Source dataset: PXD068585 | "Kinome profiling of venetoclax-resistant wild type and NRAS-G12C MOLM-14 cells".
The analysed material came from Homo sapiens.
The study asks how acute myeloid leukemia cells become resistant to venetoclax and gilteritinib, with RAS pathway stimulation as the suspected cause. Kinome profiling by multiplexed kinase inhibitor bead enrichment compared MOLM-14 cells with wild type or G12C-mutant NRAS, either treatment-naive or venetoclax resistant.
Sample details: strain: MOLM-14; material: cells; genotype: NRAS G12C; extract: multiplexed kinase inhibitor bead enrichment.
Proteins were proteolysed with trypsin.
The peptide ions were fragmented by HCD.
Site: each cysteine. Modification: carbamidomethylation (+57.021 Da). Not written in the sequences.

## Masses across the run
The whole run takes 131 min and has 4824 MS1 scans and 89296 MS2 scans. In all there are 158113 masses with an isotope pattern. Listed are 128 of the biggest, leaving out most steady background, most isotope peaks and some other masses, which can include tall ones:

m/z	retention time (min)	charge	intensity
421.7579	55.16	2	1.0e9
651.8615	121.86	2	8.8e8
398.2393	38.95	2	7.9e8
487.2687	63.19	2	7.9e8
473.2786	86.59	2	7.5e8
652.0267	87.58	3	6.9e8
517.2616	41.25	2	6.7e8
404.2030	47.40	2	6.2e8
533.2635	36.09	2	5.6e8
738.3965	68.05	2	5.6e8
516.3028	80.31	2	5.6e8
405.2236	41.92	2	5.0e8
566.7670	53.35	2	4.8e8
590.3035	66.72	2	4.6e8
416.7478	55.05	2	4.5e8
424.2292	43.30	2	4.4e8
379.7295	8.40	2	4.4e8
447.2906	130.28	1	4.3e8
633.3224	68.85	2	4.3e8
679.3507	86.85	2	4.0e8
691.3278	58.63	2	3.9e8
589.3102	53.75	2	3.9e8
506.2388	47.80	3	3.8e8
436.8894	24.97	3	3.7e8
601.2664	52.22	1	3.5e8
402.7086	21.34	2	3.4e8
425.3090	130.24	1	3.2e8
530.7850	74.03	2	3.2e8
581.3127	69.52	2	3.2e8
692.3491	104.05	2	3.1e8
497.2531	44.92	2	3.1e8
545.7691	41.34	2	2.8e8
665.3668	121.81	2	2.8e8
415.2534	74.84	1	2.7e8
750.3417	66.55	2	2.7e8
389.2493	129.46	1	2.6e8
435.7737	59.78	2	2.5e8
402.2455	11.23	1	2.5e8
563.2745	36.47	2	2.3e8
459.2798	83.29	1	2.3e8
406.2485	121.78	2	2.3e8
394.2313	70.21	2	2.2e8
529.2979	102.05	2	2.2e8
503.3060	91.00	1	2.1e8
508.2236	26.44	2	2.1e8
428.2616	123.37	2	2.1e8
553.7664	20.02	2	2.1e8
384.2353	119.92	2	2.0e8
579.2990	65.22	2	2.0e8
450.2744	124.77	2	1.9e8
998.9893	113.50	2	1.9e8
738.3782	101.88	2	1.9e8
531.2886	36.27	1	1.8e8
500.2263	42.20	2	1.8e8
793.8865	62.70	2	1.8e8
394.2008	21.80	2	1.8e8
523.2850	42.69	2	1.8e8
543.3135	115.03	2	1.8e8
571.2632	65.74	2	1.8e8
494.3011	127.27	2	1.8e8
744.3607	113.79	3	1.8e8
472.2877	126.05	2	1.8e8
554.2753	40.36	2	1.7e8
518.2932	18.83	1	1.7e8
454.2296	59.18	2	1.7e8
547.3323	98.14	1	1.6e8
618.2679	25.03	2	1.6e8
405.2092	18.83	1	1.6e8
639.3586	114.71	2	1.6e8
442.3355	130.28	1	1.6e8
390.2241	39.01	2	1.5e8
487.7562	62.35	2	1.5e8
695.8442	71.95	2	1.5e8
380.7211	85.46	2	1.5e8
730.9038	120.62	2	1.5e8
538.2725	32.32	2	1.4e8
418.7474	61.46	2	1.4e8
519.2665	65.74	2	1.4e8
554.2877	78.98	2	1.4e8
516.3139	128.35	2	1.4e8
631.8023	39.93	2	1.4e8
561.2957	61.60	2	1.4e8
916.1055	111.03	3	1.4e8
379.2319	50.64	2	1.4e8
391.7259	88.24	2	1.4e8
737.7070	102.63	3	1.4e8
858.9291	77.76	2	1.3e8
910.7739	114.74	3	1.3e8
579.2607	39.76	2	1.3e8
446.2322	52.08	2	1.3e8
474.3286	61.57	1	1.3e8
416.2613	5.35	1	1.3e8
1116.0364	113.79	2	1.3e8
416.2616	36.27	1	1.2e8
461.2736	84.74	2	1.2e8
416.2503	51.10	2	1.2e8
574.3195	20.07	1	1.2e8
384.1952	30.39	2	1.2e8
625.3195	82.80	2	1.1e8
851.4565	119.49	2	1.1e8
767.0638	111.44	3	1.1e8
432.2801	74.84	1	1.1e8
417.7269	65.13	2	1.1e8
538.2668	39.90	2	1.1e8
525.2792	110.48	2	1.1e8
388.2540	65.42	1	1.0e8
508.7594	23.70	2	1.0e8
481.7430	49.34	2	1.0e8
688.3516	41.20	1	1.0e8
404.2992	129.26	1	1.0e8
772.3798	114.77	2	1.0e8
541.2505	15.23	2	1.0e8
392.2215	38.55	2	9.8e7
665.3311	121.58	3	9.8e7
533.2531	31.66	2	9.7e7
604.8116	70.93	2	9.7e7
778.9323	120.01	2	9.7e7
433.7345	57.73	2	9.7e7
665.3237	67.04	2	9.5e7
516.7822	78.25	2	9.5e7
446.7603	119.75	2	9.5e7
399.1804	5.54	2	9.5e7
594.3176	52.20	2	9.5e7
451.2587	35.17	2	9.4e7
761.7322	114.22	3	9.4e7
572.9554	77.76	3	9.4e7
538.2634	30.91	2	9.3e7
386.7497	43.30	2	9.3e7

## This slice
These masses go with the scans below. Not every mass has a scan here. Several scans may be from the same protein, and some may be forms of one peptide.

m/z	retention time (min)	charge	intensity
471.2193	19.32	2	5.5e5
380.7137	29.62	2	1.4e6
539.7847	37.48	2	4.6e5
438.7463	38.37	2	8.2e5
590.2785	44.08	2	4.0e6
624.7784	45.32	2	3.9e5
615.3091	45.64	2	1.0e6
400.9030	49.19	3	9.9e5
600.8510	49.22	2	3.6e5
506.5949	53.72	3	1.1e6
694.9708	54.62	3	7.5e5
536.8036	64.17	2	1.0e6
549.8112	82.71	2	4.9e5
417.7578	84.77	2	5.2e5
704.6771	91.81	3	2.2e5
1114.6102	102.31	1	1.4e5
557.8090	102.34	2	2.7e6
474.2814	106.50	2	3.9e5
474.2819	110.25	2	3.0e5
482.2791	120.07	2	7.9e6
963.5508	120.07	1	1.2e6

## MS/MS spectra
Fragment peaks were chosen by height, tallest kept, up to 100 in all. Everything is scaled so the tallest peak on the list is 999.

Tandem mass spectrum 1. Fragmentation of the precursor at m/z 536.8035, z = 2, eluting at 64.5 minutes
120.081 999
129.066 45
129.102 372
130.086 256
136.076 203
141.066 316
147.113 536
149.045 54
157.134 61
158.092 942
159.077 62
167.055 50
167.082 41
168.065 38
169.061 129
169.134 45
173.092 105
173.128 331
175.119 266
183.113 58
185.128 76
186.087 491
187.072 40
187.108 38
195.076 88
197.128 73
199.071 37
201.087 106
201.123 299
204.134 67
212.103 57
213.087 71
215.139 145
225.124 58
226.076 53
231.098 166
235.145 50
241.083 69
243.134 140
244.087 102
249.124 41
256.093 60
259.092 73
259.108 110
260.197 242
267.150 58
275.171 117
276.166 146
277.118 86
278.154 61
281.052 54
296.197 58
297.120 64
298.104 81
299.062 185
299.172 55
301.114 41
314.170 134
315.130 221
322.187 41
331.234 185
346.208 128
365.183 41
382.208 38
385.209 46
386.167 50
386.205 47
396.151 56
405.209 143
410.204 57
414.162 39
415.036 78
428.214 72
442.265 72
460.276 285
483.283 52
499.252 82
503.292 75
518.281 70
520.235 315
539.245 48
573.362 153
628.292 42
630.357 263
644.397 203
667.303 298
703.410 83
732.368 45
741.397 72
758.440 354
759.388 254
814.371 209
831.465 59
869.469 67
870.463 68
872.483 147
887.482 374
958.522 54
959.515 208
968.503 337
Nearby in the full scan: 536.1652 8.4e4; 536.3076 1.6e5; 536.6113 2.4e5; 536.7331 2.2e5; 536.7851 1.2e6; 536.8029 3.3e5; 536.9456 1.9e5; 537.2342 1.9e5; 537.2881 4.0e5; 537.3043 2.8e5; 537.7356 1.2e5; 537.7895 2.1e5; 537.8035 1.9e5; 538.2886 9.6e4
Ion assignments:
147.113  y1
204.134  y2
275.171  y3
346.208  y4
630.357  y7
872.483  y9
959.515  y10
201.123  b2
869.469  b9
129.102  y1-H2O
130.086  y1-NH3
187.108  y2-NH3
442.265  y5-NH3
183.113  b2-H2O
296.197  b3-H2O
173.128  a2
299.172  NIA internal
301.114  EGN internal
Interpretation: ISIEGNIAAGK
ID confidence: 99%
Not ruled out: n/a
Protein: Deoxycytidine kinase (DCK, P27707)
Likely interfering peptide: NAENAIEALK [z=2] - b2 186.087, y2 260.197, b3 315.130, y3 331.234, y4 460.276, y5 573.362, y6 644.397, y7 758.440, y8 887.482, y9 958.522

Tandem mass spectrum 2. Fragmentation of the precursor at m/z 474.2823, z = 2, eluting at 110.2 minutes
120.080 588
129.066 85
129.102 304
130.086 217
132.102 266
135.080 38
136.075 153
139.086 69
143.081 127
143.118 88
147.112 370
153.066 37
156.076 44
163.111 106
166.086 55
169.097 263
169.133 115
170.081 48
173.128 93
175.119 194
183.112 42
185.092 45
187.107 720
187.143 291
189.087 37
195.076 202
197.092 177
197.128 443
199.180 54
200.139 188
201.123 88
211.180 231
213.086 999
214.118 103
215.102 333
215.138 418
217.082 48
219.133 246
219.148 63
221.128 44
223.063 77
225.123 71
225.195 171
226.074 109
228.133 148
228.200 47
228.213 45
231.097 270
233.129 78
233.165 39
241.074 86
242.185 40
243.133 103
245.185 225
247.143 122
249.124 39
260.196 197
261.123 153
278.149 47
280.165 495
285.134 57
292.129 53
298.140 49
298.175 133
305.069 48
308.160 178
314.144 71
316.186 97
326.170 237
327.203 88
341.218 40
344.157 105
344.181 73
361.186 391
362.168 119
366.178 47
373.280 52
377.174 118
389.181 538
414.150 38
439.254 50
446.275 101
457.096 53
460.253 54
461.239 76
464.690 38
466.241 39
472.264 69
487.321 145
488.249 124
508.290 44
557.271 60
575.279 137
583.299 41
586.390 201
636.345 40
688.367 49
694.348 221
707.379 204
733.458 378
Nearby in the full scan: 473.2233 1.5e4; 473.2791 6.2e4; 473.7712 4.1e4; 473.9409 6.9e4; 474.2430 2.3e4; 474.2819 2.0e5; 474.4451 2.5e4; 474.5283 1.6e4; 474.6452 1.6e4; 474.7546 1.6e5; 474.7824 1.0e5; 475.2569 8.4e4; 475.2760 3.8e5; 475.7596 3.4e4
Ion assignments:
147.112  y1
260.196  y2
373.280  y3
487.321  y4
586.390  y5
733.458  y6
215.102  b2
362.168  b3
461.239  b4
575.279  b5
688.367  b6
129.102  y1-H2O
130.086  y1-NH3
242.185  y2-H2O
197.092  b2-H2O
344.157  b3-H2O
557.271  b5-H2O
187.107  a2
327.203  VNI internal
341.218  NIL internal
361.186  FVN internal
120.080  F immonium
Interpretation: (+26)-STFVNILK
ID confidence: 85%
Not ruled out: n/a
Protein: Deoxycytidine kinase (DCK, P27707)

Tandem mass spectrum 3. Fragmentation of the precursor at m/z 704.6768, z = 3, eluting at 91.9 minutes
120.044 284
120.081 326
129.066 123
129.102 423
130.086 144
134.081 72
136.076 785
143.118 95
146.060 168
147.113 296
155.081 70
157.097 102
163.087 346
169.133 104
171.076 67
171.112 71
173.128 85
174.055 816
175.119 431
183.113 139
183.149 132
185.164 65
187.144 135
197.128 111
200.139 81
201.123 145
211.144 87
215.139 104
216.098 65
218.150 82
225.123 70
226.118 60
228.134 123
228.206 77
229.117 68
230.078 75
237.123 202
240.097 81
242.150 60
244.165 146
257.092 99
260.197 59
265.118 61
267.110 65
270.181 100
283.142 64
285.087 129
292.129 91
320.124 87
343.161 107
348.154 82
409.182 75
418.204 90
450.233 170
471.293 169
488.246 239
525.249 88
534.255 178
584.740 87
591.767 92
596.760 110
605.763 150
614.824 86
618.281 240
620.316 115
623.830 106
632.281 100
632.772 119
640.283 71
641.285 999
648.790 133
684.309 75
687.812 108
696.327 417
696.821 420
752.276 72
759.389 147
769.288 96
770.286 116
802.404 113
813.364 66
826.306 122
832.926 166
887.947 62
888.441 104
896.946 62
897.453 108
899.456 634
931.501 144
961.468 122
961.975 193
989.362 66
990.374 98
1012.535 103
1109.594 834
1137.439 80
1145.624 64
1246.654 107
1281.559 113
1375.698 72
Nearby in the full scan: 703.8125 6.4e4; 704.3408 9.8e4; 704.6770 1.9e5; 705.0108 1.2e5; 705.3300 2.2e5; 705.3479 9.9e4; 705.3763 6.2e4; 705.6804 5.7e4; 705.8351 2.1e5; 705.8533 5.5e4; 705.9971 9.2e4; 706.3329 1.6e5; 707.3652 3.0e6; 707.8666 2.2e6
Ion assignments:
175.119  y1
488.246  y4
802.404  y8
899.456  y9
450.233  y9 2+
1012.535  y10
1109.594  y11
1246.654  y12
623.830  y12 2+
1375.698  y13
759.389  y15 2+
832.926  y16 2+
896.946  y17 2+
961.468  y18 2+
320.124  b2
614.824  y12-H2O 2+
887.947  y17-H2O 2+
888.441  y17-NH3 2+
163.087  a1
292.129  a2
409.182  AAEH internal
120.081  F immonium
897.453  y17 2+ isotope
961.975  y18 2+ isotope
Interpretation: W(kyn)EQFAAEHPLPGSGLPTDR
ID confidence: 90%
Not ruled out: n/a
Protein: Serine/threonine-protein kinase D2 (PRKD2, Q9BZL6)

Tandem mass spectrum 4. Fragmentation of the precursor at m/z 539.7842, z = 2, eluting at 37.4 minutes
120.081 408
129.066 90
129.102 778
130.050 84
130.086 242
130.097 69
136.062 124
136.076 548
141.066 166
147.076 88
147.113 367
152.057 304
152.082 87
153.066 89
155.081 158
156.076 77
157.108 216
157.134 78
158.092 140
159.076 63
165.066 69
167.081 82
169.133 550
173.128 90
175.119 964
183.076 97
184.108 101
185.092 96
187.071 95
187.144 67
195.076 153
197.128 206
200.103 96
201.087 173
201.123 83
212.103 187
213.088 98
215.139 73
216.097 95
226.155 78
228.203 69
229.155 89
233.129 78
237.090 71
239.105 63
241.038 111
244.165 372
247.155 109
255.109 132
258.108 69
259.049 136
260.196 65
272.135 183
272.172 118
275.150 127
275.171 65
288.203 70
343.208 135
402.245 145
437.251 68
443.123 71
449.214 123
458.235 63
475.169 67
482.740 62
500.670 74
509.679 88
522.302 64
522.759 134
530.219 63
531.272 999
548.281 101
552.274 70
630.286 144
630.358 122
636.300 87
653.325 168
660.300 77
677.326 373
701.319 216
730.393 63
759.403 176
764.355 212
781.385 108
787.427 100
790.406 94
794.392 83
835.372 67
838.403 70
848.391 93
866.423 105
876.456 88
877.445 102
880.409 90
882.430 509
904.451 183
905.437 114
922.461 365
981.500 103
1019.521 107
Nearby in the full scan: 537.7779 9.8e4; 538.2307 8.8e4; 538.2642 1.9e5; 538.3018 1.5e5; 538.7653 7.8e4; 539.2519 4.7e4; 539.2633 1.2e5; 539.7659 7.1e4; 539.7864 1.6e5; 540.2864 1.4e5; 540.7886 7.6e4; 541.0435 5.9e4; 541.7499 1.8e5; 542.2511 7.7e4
Ion assignments:
175.119  y1
402.245  y3
630.358  y5
759.403  y6
922.461  y7
449.214  b3
548.281  b4
677.326  b5
790.406  b6
904.451  b7
157.108  y1-H2O
158.092  y1-NH3
272.135  y2-NH3
905.437  y7-NH3
660.300  b5-NH3
876.456  a7
531.272  precursor-NH3 2+
136.076  Y immonium
Interpretation: RYEVEINR
ID confidence: 99%
Not ruled out: n/a
Protein: Keratin, type II cytoskeletal 74 (KRT74, Q7RTS7) (or a close relative), a common contaminant

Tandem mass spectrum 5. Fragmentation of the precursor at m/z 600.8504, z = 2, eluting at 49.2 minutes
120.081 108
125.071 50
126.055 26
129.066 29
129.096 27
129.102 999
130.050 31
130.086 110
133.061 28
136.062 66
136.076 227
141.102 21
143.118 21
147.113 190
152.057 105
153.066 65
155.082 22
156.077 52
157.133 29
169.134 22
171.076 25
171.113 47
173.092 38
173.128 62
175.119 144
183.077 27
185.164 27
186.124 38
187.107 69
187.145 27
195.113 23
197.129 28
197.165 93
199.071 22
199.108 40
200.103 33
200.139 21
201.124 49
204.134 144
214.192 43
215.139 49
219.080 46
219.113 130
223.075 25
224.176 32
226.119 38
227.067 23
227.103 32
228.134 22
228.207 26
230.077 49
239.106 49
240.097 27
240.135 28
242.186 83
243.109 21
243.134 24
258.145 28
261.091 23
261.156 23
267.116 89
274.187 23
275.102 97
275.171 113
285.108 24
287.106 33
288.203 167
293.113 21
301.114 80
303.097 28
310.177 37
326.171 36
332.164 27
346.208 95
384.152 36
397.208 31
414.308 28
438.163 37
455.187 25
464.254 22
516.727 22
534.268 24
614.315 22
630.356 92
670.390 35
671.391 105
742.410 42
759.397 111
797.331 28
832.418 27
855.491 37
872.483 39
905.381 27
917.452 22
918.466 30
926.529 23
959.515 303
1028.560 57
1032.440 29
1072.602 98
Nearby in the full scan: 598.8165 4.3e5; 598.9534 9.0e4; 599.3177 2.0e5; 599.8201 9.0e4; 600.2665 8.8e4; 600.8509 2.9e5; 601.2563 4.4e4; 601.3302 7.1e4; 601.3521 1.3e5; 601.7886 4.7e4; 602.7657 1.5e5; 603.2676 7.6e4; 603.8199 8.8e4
Against scan 1, this peptide measures about 128.09 Da heavier. The peaks in common include that scan's y1, y2, y3, y4, y7, y9 and y10.
Ion assignments:
147.113  y1
204.134  y2
275.171  y3
346.208  y4
630.356  y7
759.397  y8
872.483  y9
959.515  y10
1072.602  y11
242.186  b2
742.410  b7
855.491  b8
926.529  b9
129.102  y1-H2O
130.086  y1-NH3
186.124  y2-H2O
187.107  y2-NH3
258.145  y3-NH3
224.176  b2-H2O
214.192  a2
200.103  AAG internal
301.114  EGN internal
Interpretation: KISIEGNIAAGK
ID confidence: 99%
Not ruled out: n/a
Protein: Deoxycytidine kinase (DCK, P27707)

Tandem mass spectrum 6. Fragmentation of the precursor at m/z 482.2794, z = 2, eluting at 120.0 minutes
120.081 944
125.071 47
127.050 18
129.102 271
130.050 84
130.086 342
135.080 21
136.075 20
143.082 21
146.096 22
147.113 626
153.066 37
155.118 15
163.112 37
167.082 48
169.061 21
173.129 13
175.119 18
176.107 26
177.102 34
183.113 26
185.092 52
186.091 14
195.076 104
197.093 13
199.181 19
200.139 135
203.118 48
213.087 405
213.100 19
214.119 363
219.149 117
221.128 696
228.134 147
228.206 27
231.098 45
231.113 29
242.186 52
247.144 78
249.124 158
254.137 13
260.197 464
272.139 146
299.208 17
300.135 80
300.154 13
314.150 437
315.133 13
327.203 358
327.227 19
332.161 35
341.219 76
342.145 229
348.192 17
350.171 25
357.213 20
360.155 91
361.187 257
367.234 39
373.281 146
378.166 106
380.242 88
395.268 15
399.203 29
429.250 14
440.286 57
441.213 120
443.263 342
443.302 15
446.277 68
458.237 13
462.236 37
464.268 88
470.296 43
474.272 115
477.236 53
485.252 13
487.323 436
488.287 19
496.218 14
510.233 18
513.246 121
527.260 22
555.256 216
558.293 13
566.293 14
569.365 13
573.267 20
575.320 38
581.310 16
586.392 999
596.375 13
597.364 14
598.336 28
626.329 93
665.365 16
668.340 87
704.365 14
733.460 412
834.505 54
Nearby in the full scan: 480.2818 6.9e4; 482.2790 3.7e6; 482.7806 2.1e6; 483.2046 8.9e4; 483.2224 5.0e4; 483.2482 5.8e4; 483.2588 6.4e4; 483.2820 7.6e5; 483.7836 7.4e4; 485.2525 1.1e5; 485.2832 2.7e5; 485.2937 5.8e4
Relative to scan 2, the neutral mass is about 15.99 Da heavier. The peaks in common include scan 2's y1, y2, y3, y4, y5 and y6. Shifted by that mass: scan 2's b2 to 231.098, b3 to 378.166, b4 to 477.236, b6 to 704.365.
Ion assignments:
147.113  y1
260.197  y2
373.281  y3
487.323  y4
586.392  y5
733.460  y6
367.234  y6 2+
834.505  y7
130.050  b1
231.098  b2
378.166  b3
477.236  b4
704.365  b6
129.102  y1-H2O
130.086  y1-NH3
242.186  y2-H2O
470.296  y4-NH3
569.365  y5-NH3
213.087  b2-H2O
360.155  b3-H2O
573.267  b5-H2O
350.171  a3
200.139  NI-CO internal
214.119  VN internal
219.149  FV-CO internal
221.128  TF-CO internal
228.134  NI internal
231.113  TF-H2O internal
247.144  FV internal
249.124  TF internal
327.203  VNI internal
341.219  NIL internal
348.192  TFV internal
361.187  FVN internal
440.286  VNIL internal
462.236  TFVN internal
474.272  FVNI internal
120.081  F immonium
Interpretation: (ac)-STFVNILK
ID confidence: 90%
Not ruled out: n/a
Protein: Deoxycytidine kinase (DCK, P27707)

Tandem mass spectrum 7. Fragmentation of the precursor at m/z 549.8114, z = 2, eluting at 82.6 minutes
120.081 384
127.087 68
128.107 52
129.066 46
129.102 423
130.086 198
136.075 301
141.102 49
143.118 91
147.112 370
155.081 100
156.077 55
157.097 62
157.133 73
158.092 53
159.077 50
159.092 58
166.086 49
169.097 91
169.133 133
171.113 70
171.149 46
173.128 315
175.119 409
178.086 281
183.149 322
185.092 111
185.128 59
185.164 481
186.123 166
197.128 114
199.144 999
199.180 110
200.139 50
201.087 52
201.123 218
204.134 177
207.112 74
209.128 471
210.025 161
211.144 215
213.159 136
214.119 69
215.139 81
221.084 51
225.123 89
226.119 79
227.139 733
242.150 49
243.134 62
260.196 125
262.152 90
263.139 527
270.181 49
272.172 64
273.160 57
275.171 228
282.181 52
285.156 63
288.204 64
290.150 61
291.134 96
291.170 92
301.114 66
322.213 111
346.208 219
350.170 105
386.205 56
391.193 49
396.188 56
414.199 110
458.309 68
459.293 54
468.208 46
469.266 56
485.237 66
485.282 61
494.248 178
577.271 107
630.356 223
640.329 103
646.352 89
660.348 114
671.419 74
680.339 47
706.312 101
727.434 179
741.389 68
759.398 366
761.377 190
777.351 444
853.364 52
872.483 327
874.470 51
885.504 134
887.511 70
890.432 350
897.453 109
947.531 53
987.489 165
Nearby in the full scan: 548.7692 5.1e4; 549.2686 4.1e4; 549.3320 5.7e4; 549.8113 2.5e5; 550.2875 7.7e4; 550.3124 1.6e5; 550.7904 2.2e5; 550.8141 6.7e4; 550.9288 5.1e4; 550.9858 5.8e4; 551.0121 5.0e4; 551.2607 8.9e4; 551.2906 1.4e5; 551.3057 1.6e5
Compared with scan 1, the neutral mass is about 26.02 Da heavier. The peaks in common include scan 1's y1, y2, y3, y4, y7 and y9. Shifted by that mass: scan 1's b2 to 227.139.
Ion assignments:
147.112  y1
204.134  y2
275.171  y3
346.208  y4
459.293  y5
630.356  y7
759.398  y8
872.483  y9
227.139  b2
469.266  b4
640.329  b6
129.102  y1-H2O
130.086  y1-NH3
186.123  y2-H2O
741.389  y8-H2O
209.128  b2-H2O
322.213  b3-H2O
199.144  a2
285.156  GNI internal
301.114  EGN internal
414.199  IEGN internal
Interpretation: (+26)-ISIEGNIAAGK
ID confidence: 90%
Not ruled out: n/a
Protein: Deoxycytidine kinase (DCK, P27707)

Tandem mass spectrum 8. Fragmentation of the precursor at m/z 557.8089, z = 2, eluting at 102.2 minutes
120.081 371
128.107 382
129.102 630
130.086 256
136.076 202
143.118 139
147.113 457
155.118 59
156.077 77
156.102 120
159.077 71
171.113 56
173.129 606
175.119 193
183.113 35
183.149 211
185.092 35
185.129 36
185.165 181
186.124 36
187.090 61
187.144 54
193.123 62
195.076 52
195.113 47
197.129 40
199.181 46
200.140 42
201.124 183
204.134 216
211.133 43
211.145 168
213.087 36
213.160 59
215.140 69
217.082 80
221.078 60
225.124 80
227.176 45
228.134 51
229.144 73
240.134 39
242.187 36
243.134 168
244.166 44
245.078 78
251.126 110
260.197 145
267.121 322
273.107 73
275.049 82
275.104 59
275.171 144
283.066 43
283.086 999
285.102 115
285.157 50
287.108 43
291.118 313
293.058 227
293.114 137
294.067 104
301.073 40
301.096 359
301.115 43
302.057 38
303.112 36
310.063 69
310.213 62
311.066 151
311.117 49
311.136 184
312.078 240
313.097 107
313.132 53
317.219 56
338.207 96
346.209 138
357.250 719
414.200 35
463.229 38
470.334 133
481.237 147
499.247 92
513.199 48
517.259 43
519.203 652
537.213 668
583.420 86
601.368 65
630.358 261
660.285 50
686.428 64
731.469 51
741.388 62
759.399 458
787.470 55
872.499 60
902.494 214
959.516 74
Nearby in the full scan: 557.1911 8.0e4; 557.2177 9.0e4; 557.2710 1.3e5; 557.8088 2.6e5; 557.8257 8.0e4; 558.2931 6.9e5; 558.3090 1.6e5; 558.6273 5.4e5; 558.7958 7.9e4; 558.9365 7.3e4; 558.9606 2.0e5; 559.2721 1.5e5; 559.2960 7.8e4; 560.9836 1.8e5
Against scan 1, this peptide measures about 42.01 Da heavier. Shared peaks include scan 1's y1, y2, y3, y4, y7 and y10. Moved by the same mass: scan 1's b2 to 243.134.
Ion assignments:
147.113  y1
204.134  y2
275.171  y3
346.209  y4
630.358  y7
759.399  y8
959.516  y10
156.102  b1
243.134  b2
129.102  y1-H2O
130.086  y1-NH3
186.124  y2-H2O
741.388  y8-H2O
225.124  b2-H2O
338.207  b3-H2O
128.107  a1
215.140  a2
285.157  GNI internal
301.115  EGN internal
414.200  IEGN internal
Interpretation: (ac)-ISIEGNIAAGK
ID confidence: 90%
Not ruled out: n/a
Protein: Deoxycytidine kinase (DCK, P27707)

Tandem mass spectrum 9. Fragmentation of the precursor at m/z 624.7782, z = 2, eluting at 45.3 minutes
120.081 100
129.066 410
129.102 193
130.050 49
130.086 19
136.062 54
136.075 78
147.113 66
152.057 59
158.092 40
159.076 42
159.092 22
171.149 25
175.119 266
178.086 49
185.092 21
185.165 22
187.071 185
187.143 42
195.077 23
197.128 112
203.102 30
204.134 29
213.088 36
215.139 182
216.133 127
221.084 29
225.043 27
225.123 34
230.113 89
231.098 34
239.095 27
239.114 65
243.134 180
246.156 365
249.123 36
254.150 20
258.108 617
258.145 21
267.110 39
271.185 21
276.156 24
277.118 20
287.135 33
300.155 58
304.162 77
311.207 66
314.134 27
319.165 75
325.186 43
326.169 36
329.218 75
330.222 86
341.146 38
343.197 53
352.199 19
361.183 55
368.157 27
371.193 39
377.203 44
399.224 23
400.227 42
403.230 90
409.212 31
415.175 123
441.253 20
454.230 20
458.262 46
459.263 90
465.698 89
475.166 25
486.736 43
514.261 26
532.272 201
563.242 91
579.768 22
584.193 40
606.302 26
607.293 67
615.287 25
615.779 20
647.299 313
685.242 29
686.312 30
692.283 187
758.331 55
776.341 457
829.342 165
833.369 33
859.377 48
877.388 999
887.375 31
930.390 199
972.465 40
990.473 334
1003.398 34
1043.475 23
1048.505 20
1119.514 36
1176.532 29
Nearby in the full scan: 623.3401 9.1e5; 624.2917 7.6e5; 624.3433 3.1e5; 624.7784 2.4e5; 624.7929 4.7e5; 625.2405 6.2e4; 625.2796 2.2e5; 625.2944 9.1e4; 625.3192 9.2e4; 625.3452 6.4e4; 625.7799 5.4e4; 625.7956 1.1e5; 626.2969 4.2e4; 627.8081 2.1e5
Ion assignments:
175.119  y1
246.156  y2
361.183  y3
563.242  y5
692.283  y6
829.342  y7
415.175  y7 2+
930.390  y8
465.698  y8 2+
1043.475  y9
319.165  b2
686.312  b5
1003.398  b8
158.092  y1-NH3
178.086  a1
352.199  ITH internal
368.157  THE internal
136.075  Y immonium
Interpretation: (ac)-YITHESDDAR
ID confidence: 80%
Not ruled out: n/a
Protein: Serine/threonine-protein kinase D2 (PRKD2, Q9BZL6) (or a close relative), if the peptide is right

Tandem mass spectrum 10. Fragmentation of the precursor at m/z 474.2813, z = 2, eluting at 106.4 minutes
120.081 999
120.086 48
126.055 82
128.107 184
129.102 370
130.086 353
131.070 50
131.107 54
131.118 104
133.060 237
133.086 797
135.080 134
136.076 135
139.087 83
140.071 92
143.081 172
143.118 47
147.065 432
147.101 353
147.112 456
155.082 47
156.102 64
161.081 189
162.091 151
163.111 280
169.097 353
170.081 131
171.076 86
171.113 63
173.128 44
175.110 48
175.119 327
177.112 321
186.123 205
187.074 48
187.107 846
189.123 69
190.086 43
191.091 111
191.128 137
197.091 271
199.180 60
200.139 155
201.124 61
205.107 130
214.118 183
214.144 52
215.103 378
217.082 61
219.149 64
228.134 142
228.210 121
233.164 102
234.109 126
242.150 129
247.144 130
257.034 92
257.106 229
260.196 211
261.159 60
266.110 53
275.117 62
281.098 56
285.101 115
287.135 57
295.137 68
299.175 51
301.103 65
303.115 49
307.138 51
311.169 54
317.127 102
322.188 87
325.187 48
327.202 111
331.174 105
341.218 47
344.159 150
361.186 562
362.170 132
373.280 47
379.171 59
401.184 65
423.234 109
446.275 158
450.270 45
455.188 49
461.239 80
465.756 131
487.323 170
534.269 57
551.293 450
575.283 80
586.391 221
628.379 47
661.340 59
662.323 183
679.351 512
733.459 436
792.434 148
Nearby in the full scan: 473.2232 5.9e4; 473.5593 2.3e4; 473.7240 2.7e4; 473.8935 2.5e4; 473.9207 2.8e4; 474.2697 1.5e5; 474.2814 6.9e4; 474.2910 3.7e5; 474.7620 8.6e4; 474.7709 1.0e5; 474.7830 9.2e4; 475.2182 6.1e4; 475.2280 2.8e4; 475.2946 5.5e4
The same precursor as scan 2, but 4 min earlier. The peaks in common include that scan's b4, b5, y1, y2, y3, y4, y5 and y6.
Ion assignments:
147.112  y1
260.196  y2
373.280  y3
487.323  y4
586.391  y5
733.459  y6
215.103  b2
362.170  b3
461.239  b4
575.283  b5
129.102  y1-H2O
130.086  y1-NH3
197.091  b2-H2O
344.159  b3-H2O
187.107  a2
327.202  VNI internal
341.218  NIL internal
361.186  FVN internal
120.081  F immonium
Interpretation: (+26)-STFVNILK
ID confidence: 85%
Not ruled out: n/a
Protein: Deoxycytidine kinase (DCK, P27707)

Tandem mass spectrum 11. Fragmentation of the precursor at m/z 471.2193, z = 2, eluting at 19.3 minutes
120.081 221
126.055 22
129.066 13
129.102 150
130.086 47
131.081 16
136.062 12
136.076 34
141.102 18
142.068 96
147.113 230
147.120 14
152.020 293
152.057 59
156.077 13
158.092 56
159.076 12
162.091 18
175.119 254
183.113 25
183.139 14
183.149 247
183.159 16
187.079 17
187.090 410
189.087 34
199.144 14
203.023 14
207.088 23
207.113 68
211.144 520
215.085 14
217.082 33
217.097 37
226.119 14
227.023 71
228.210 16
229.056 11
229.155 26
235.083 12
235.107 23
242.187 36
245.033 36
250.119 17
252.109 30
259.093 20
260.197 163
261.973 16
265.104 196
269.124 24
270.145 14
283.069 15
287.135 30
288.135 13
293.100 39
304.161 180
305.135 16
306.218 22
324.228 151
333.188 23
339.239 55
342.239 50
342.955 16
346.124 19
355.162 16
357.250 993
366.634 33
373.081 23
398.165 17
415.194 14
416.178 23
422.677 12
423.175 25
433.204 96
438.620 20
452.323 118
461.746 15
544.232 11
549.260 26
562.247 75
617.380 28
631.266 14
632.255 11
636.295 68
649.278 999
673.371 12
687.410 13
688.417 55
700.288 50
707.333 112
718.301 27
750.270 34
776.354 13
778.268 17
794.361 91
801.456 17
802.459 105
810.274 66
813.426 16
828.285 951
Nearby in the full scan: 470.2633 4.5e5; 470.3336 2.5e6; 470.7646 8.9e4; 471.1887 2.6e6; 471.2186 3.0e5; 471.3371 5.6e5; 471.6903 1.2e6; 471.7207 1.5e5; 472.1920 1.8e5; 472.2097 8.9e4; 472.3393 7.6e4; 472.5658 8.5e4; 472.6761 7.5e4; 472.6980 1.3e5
Ion assignments:
175.119  y1
333.188  y3
549.260  y5
636.295  y6
707.333  y7
794.361  y8
235.107  b2
158.092  y1-NH3
776.354  y8-H2O
217.097  b2-H2O
288.135  b3-H2O
207.113  a2
120.081  F immonium
Interpretation: FSASSEGTR
ID confidence: 90%
Not ruled out: n/a
Protein: Deoxycytidine kinase (DCK, P27707)

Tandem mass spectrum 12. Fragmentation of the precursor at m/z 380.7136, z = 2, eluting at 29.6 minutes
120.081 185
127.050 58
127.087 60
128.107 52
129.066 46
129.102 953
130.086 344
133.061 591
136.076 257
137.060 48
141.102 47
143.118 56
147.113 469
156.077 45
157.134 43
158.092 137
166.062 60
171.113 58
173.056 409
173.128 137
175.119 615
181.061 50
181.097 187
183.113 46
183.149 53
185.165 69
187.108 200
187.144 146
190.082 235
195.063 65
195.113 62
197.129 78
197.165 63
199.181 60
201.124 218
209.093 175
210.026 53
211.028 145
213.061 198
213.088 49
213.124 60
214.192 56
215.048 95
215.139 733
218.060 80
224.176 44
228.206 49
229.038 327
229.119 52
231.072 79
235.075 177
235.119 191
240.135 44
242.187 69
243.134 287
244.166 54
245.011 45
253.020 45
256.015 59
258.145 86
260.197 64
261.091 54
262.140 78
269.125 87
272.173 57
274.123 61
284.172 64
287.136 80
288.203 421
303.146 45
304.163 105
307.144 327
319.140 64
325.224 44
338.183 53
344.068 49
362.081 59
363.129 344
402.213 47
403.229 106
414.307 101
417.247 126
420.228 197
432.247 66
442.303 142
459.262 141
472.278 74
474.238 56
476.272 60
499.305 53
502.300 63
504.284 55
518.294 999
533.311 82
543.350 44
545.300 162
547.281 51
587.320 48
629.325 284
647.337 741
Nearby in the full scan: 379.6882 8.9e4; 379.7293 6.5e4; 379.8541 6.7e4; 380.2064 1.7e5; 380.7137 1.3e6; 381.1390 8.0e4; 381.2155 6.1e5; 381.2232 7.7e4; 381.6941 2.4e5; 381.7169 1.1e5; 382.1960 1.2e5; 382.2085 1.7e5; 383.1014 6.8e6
Ion assignments: none made
Interpretation: unassigned

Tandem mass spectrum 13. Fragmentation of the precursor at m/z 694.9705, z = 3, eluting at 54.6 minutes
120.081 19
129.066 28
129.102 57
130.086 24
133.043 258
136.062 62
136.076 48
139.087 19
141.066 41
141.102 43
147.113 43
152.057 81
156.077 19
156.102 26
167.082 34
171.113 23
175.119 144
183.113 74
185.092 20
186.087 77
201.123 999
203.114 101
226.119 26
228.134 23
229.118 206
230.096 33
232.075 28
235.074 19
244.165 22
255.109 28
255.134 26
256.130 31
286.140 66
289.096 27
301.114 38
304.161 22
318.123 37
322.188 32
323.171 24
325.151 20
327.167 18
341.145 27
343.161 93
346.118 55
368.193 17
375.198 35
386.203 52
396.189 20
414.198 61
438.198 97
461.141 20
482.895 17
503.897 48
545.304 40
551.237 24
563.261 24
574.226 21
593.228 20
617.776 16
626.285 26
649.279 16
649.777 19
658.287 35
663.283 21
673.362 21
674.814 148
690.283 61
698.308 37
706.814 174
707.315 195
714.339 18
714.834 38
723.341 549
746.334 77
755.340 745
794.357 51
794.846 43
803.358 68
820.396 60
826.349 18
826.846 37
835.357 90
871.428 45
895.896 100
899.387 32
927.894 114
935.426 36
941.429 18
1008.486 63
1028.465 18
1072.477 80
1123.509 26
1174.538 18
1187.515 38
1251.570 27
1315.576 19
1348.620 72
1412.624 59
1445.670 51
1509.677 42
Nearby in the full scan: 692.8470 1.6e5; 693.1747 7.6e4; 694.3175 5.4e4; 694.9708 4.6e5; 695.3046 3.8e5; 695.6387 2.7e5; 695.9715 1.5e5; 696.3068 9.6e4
Ion assignments:
175.119  y1
304.161  y2
375.198  y3
545.304  y5
673.362  y6
820.396  y7
935.426  y8
1072.477  y9
1187.515  y10
1315.576  y11
658.287  y11 2+
1412.624  y12
706.814  y12 2+
1509.677  y13
755.340  y13 2+
835.357  y14 2+
899.387  y16 2+
927.894  y17 2+
229.118  b2
286.140  b3
343.161  b4
414.198  b5
574.226  b6
871.428  y8-CH4SO
1008.486  y9-CH4SO
1123.509  y10-CH4SO
1251.570  y11-CH4SO
626.285  y11-CH4SO 2+
649.279  y11-H2O 2+
649.777  y11-NH3 2+
1348.620  y12-CH4SO
674.814  y12-CH4SO 2+
1445.670  y13-CH4SO
723.341  y13-CH4SO 2+
746.334  y13-H2O 2+
803.358  y14-CH4SO 2+
826.349  y14-H2O 2+
826.846  y14-NH3 2+
895.896  y17-CH4SO 2+
325.151  b4-H2O
396.189  b5-H2O
201.123  a2
386.203  a5
129.066  GA internal
171.113  LG internal
186.087  QG internal
226.119  PQ internal
228.134  LGG internal
232.075  AC internal
289.096  GAC internal
323.171  PPQ internal
341.145  PQD internal
346.118  GGAC internal
438.198  PPQD internal
593.228  PQDHD internal
690.283  PPQDHD internal
133.043  C(cam) immonium
707.315  y12 2+ isotope
Interpretation: DLGGACPPQDHDM(ox)QGLAER
ID confidence: 99%
Not ruled out: n/a
Protein: Serine/threonine-protein kinase D2 (PRKD2, Q9BZL6)

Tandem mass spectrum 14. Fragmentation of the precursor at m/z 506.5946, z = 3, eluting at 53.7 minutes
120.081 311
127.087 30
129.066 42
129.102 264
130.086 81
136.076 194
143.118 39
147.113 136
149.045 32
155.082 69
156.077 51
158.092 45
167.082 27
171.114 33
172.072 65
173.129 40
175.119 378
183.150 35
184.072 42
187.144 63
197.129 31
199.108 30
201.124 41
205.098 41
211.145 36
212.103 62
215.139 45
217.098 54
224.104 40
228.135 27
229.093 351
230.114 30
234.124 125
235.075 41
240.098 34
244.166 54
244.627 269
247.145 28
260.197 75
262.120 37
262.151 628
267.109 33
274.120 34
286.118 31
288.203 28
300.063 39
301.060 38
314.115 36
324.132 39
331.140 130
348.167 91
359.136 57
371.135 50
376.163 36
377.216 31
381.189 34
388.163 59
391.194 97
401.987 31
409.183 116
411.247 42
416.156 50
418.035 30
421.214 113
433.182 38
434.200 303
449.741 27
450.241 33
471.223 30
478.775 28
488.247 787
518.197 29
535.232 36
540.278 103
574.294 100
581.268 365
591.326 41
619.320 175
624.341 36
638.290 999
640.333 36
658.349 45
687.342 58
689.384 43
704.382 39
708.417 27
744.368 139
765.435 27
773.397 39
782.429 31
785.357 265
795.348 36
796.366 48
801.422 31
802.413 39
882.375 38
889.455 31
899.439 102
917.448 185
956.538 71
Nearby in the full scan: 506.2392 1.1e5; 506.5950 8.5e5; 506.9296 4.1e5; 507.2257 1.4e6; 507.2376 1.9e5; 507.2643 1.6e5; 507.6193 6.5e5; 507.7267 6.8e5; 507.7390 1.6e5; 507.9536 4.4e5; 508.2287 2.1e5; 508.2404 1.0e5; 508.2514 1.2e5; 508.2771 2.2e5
Relative to scan 3, this peptide measures about 594.25 Da lighter. The peaks in common include that scan's y1, y4 and y8.
Ion assignments:
175.119  y1
391.194  y3
488.247  y4
244.627  y4 2+
658.349  y6
802.413  y8
409.183  b4
205.098  b4 2+
619.320  b6
773.397  b8
917.448  b10
158.092  y1-NH3
471.223  y4-NH3
899.439  b10-H2O
381.189  a4
591.326  a6
889.455  a10
Interpretation: AAEHPLPGSGLPTDR
ID confidence: 99%
Not ruled out: n/a
Protein: Serine/threonine-protein kinase D2 (PRKD2, Q9BZL6)

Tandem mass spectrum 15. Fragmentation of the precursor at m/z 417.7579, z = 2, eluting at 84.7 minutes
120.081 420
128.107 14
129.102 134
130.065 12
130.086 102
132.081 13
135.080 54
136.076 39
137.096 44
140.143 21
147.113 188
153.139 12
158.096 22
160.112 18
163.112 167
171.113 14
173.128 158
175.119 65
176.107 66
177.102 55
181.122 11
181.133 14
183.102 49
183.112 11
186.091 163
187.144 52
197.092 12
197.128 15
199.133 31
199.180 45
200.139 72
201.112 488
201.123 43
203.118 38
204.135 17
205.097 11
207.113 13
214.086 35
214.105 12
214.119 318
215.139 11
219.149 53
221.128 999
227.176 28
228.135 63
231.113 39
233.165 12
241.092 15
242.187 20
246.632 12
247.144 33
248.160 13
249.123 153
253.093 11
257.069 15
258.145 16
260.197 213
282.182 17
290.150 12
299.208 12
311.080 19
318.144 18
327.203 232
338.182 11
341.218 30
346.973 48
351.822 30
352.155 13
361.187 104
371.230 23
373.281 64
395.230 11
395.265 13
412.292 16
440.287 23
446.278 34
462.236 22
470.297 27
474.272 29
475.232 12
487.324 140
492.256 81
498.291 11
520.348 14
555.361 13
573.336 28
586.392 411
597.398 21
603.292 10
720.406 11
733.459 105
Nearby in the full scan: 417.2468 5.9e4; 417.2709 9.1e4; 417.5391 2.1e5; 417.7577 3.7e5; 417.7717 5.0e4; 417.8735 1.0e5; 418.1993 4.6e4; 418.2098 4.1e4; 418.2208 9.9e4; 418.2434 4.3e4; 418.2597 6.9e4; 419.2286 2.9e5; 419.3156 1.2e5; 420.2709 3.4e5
Compared with scan 10, the neutral mass is about 113.05 Da lighter. Recurring here: that scan's y1, y2, y3, y4, y5 and y6. Moved by the same mass: scan 10's b3 to 249.123 (b2 here), b5 to 462.236 (b4 here).
Ion assignments:
147.113  y1
260.197  y2
373.281  y3
487.324  y4
586.392  y5
733.459  y6
249.123  b2
462.236  b4
129.102  y1-H2O
130.086  y1-NH3
242.187  y2-H2O
470.297  y4-NH3
231.113  b2-H2O
221.128  a2
199.180  IL-CO internal
200.139  NI-CO internal
214.119  VN internal
219.149  FV-CO internal
227.176  IL internal
228.135  NI internal
247.144  FV internal
327.203  VNI internal
341.218  NIL internal
361.187  FVN internal
440.287  VNIL internal
474.272  FVNI internal
120.081  F immonium
Interpretation: TFVNILK
ID confidence: 99%
Not ruled out: n/a
Protein: Deoxycytidine kinase (DCK, P27707)

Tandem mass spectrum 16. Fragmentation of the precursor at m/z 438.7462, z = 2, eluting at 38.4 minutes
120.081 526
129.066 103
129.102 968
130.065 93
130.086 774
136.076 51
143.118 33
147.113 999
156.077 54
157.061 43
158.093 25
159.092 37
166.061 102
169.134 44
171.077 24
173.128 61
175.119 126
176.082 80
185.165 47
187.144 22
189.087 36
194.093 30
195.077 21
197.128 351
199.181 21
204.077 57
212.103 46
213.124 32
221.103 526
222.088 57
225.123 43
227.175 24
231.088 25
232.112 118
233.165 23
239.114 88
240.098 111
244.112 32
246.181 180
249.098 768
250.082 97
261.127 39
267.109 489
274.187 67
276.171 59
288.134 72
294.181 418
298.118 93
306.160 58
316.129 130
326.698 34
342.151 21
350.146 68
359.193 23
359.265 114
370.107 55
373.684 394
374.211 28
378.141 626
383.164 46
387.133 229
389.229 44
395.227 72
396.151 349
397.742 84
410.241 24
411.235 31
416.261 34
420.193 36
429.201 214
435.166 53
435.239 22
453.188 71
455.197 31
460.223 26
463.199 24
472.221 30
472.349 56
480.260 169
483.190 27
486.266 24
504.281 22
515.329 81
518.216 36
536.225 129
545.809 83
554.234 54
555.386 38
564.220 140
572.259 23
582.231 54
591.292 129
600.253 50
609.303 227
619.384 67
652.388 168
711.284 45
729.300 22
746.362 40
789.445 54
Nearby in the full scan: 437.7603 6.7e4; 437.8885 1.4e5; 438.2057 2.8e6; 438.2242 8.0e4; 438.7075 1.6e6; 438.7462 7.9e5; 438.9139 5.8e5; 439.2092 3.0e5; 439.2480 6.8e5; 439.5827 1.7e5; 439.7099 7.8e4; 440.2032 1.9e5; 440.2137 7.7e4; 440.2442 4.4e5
Ion assignments: none made
Interpretation: not identified

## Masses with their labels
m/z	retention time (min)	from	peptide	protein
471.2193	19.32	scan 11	FSASSEGTR	DCK
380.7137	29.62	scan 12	unknown	-
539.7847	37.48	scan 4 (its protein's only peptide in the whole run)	RYEVEINR	KRT74 (or a close relative), a contaminant (rests on one peptide)
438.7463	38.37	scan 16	unknown	-
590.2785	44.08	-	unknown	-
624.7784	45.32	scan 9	(ac)-YITHESDDAR (uncertain)	PRKD2 (or a close relative), if the peptide is right
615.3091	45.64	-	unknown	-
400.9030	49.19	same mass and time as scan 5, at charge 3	KISIEGNIAAGK	DCK
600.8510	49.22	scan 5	KISIEGNIAAGK	DCK
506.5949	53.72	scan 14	AAEHPLPGSGLPTDR	PRKD2
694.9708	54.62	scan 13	DLGGACPPQDHDM(ox)QGLAER	PRKD2
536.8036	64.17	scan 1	ISIEGNIAAGK	DCK
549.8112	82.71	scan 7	(+26)-ISIEGNIAAGK	DCK
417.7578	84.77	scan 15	TFVNILK	DCK
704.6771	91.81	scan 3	W(kyn)EQFAAEHPLPGSGLPTDR	PRKD2
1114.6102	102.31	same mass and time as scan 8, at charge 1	(ac)-ISIEGNIAAGK	DCK
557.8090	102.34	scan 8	(ac)-ISIEGNIAAGK	DCK
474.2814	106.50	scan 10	(+26)-STFVNILK	DCK
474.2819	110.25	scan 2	(+26)-STFVNILK	DCK
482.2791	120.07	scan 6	(ac)-STFVNILK	DCK
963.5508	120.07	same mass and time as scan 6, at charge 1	(ac)-STFVNILK	DCK

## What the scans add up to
- Scans 1, 2, 5, 6, 7, 8, 10, 11 and 15: 5 peptides of Deoxycytidine kinase (DCK, P27707). These scans cover residues 12-20 and 23-42 of its 260 residues.
- Scans 3, 13 and 14: 3 peptides of Serine/threonine-protein kinase D2 (PRKD2, Q9BZL6). These scans cover residues 837-874 of its 878 residues. Scan 9 may belong here too.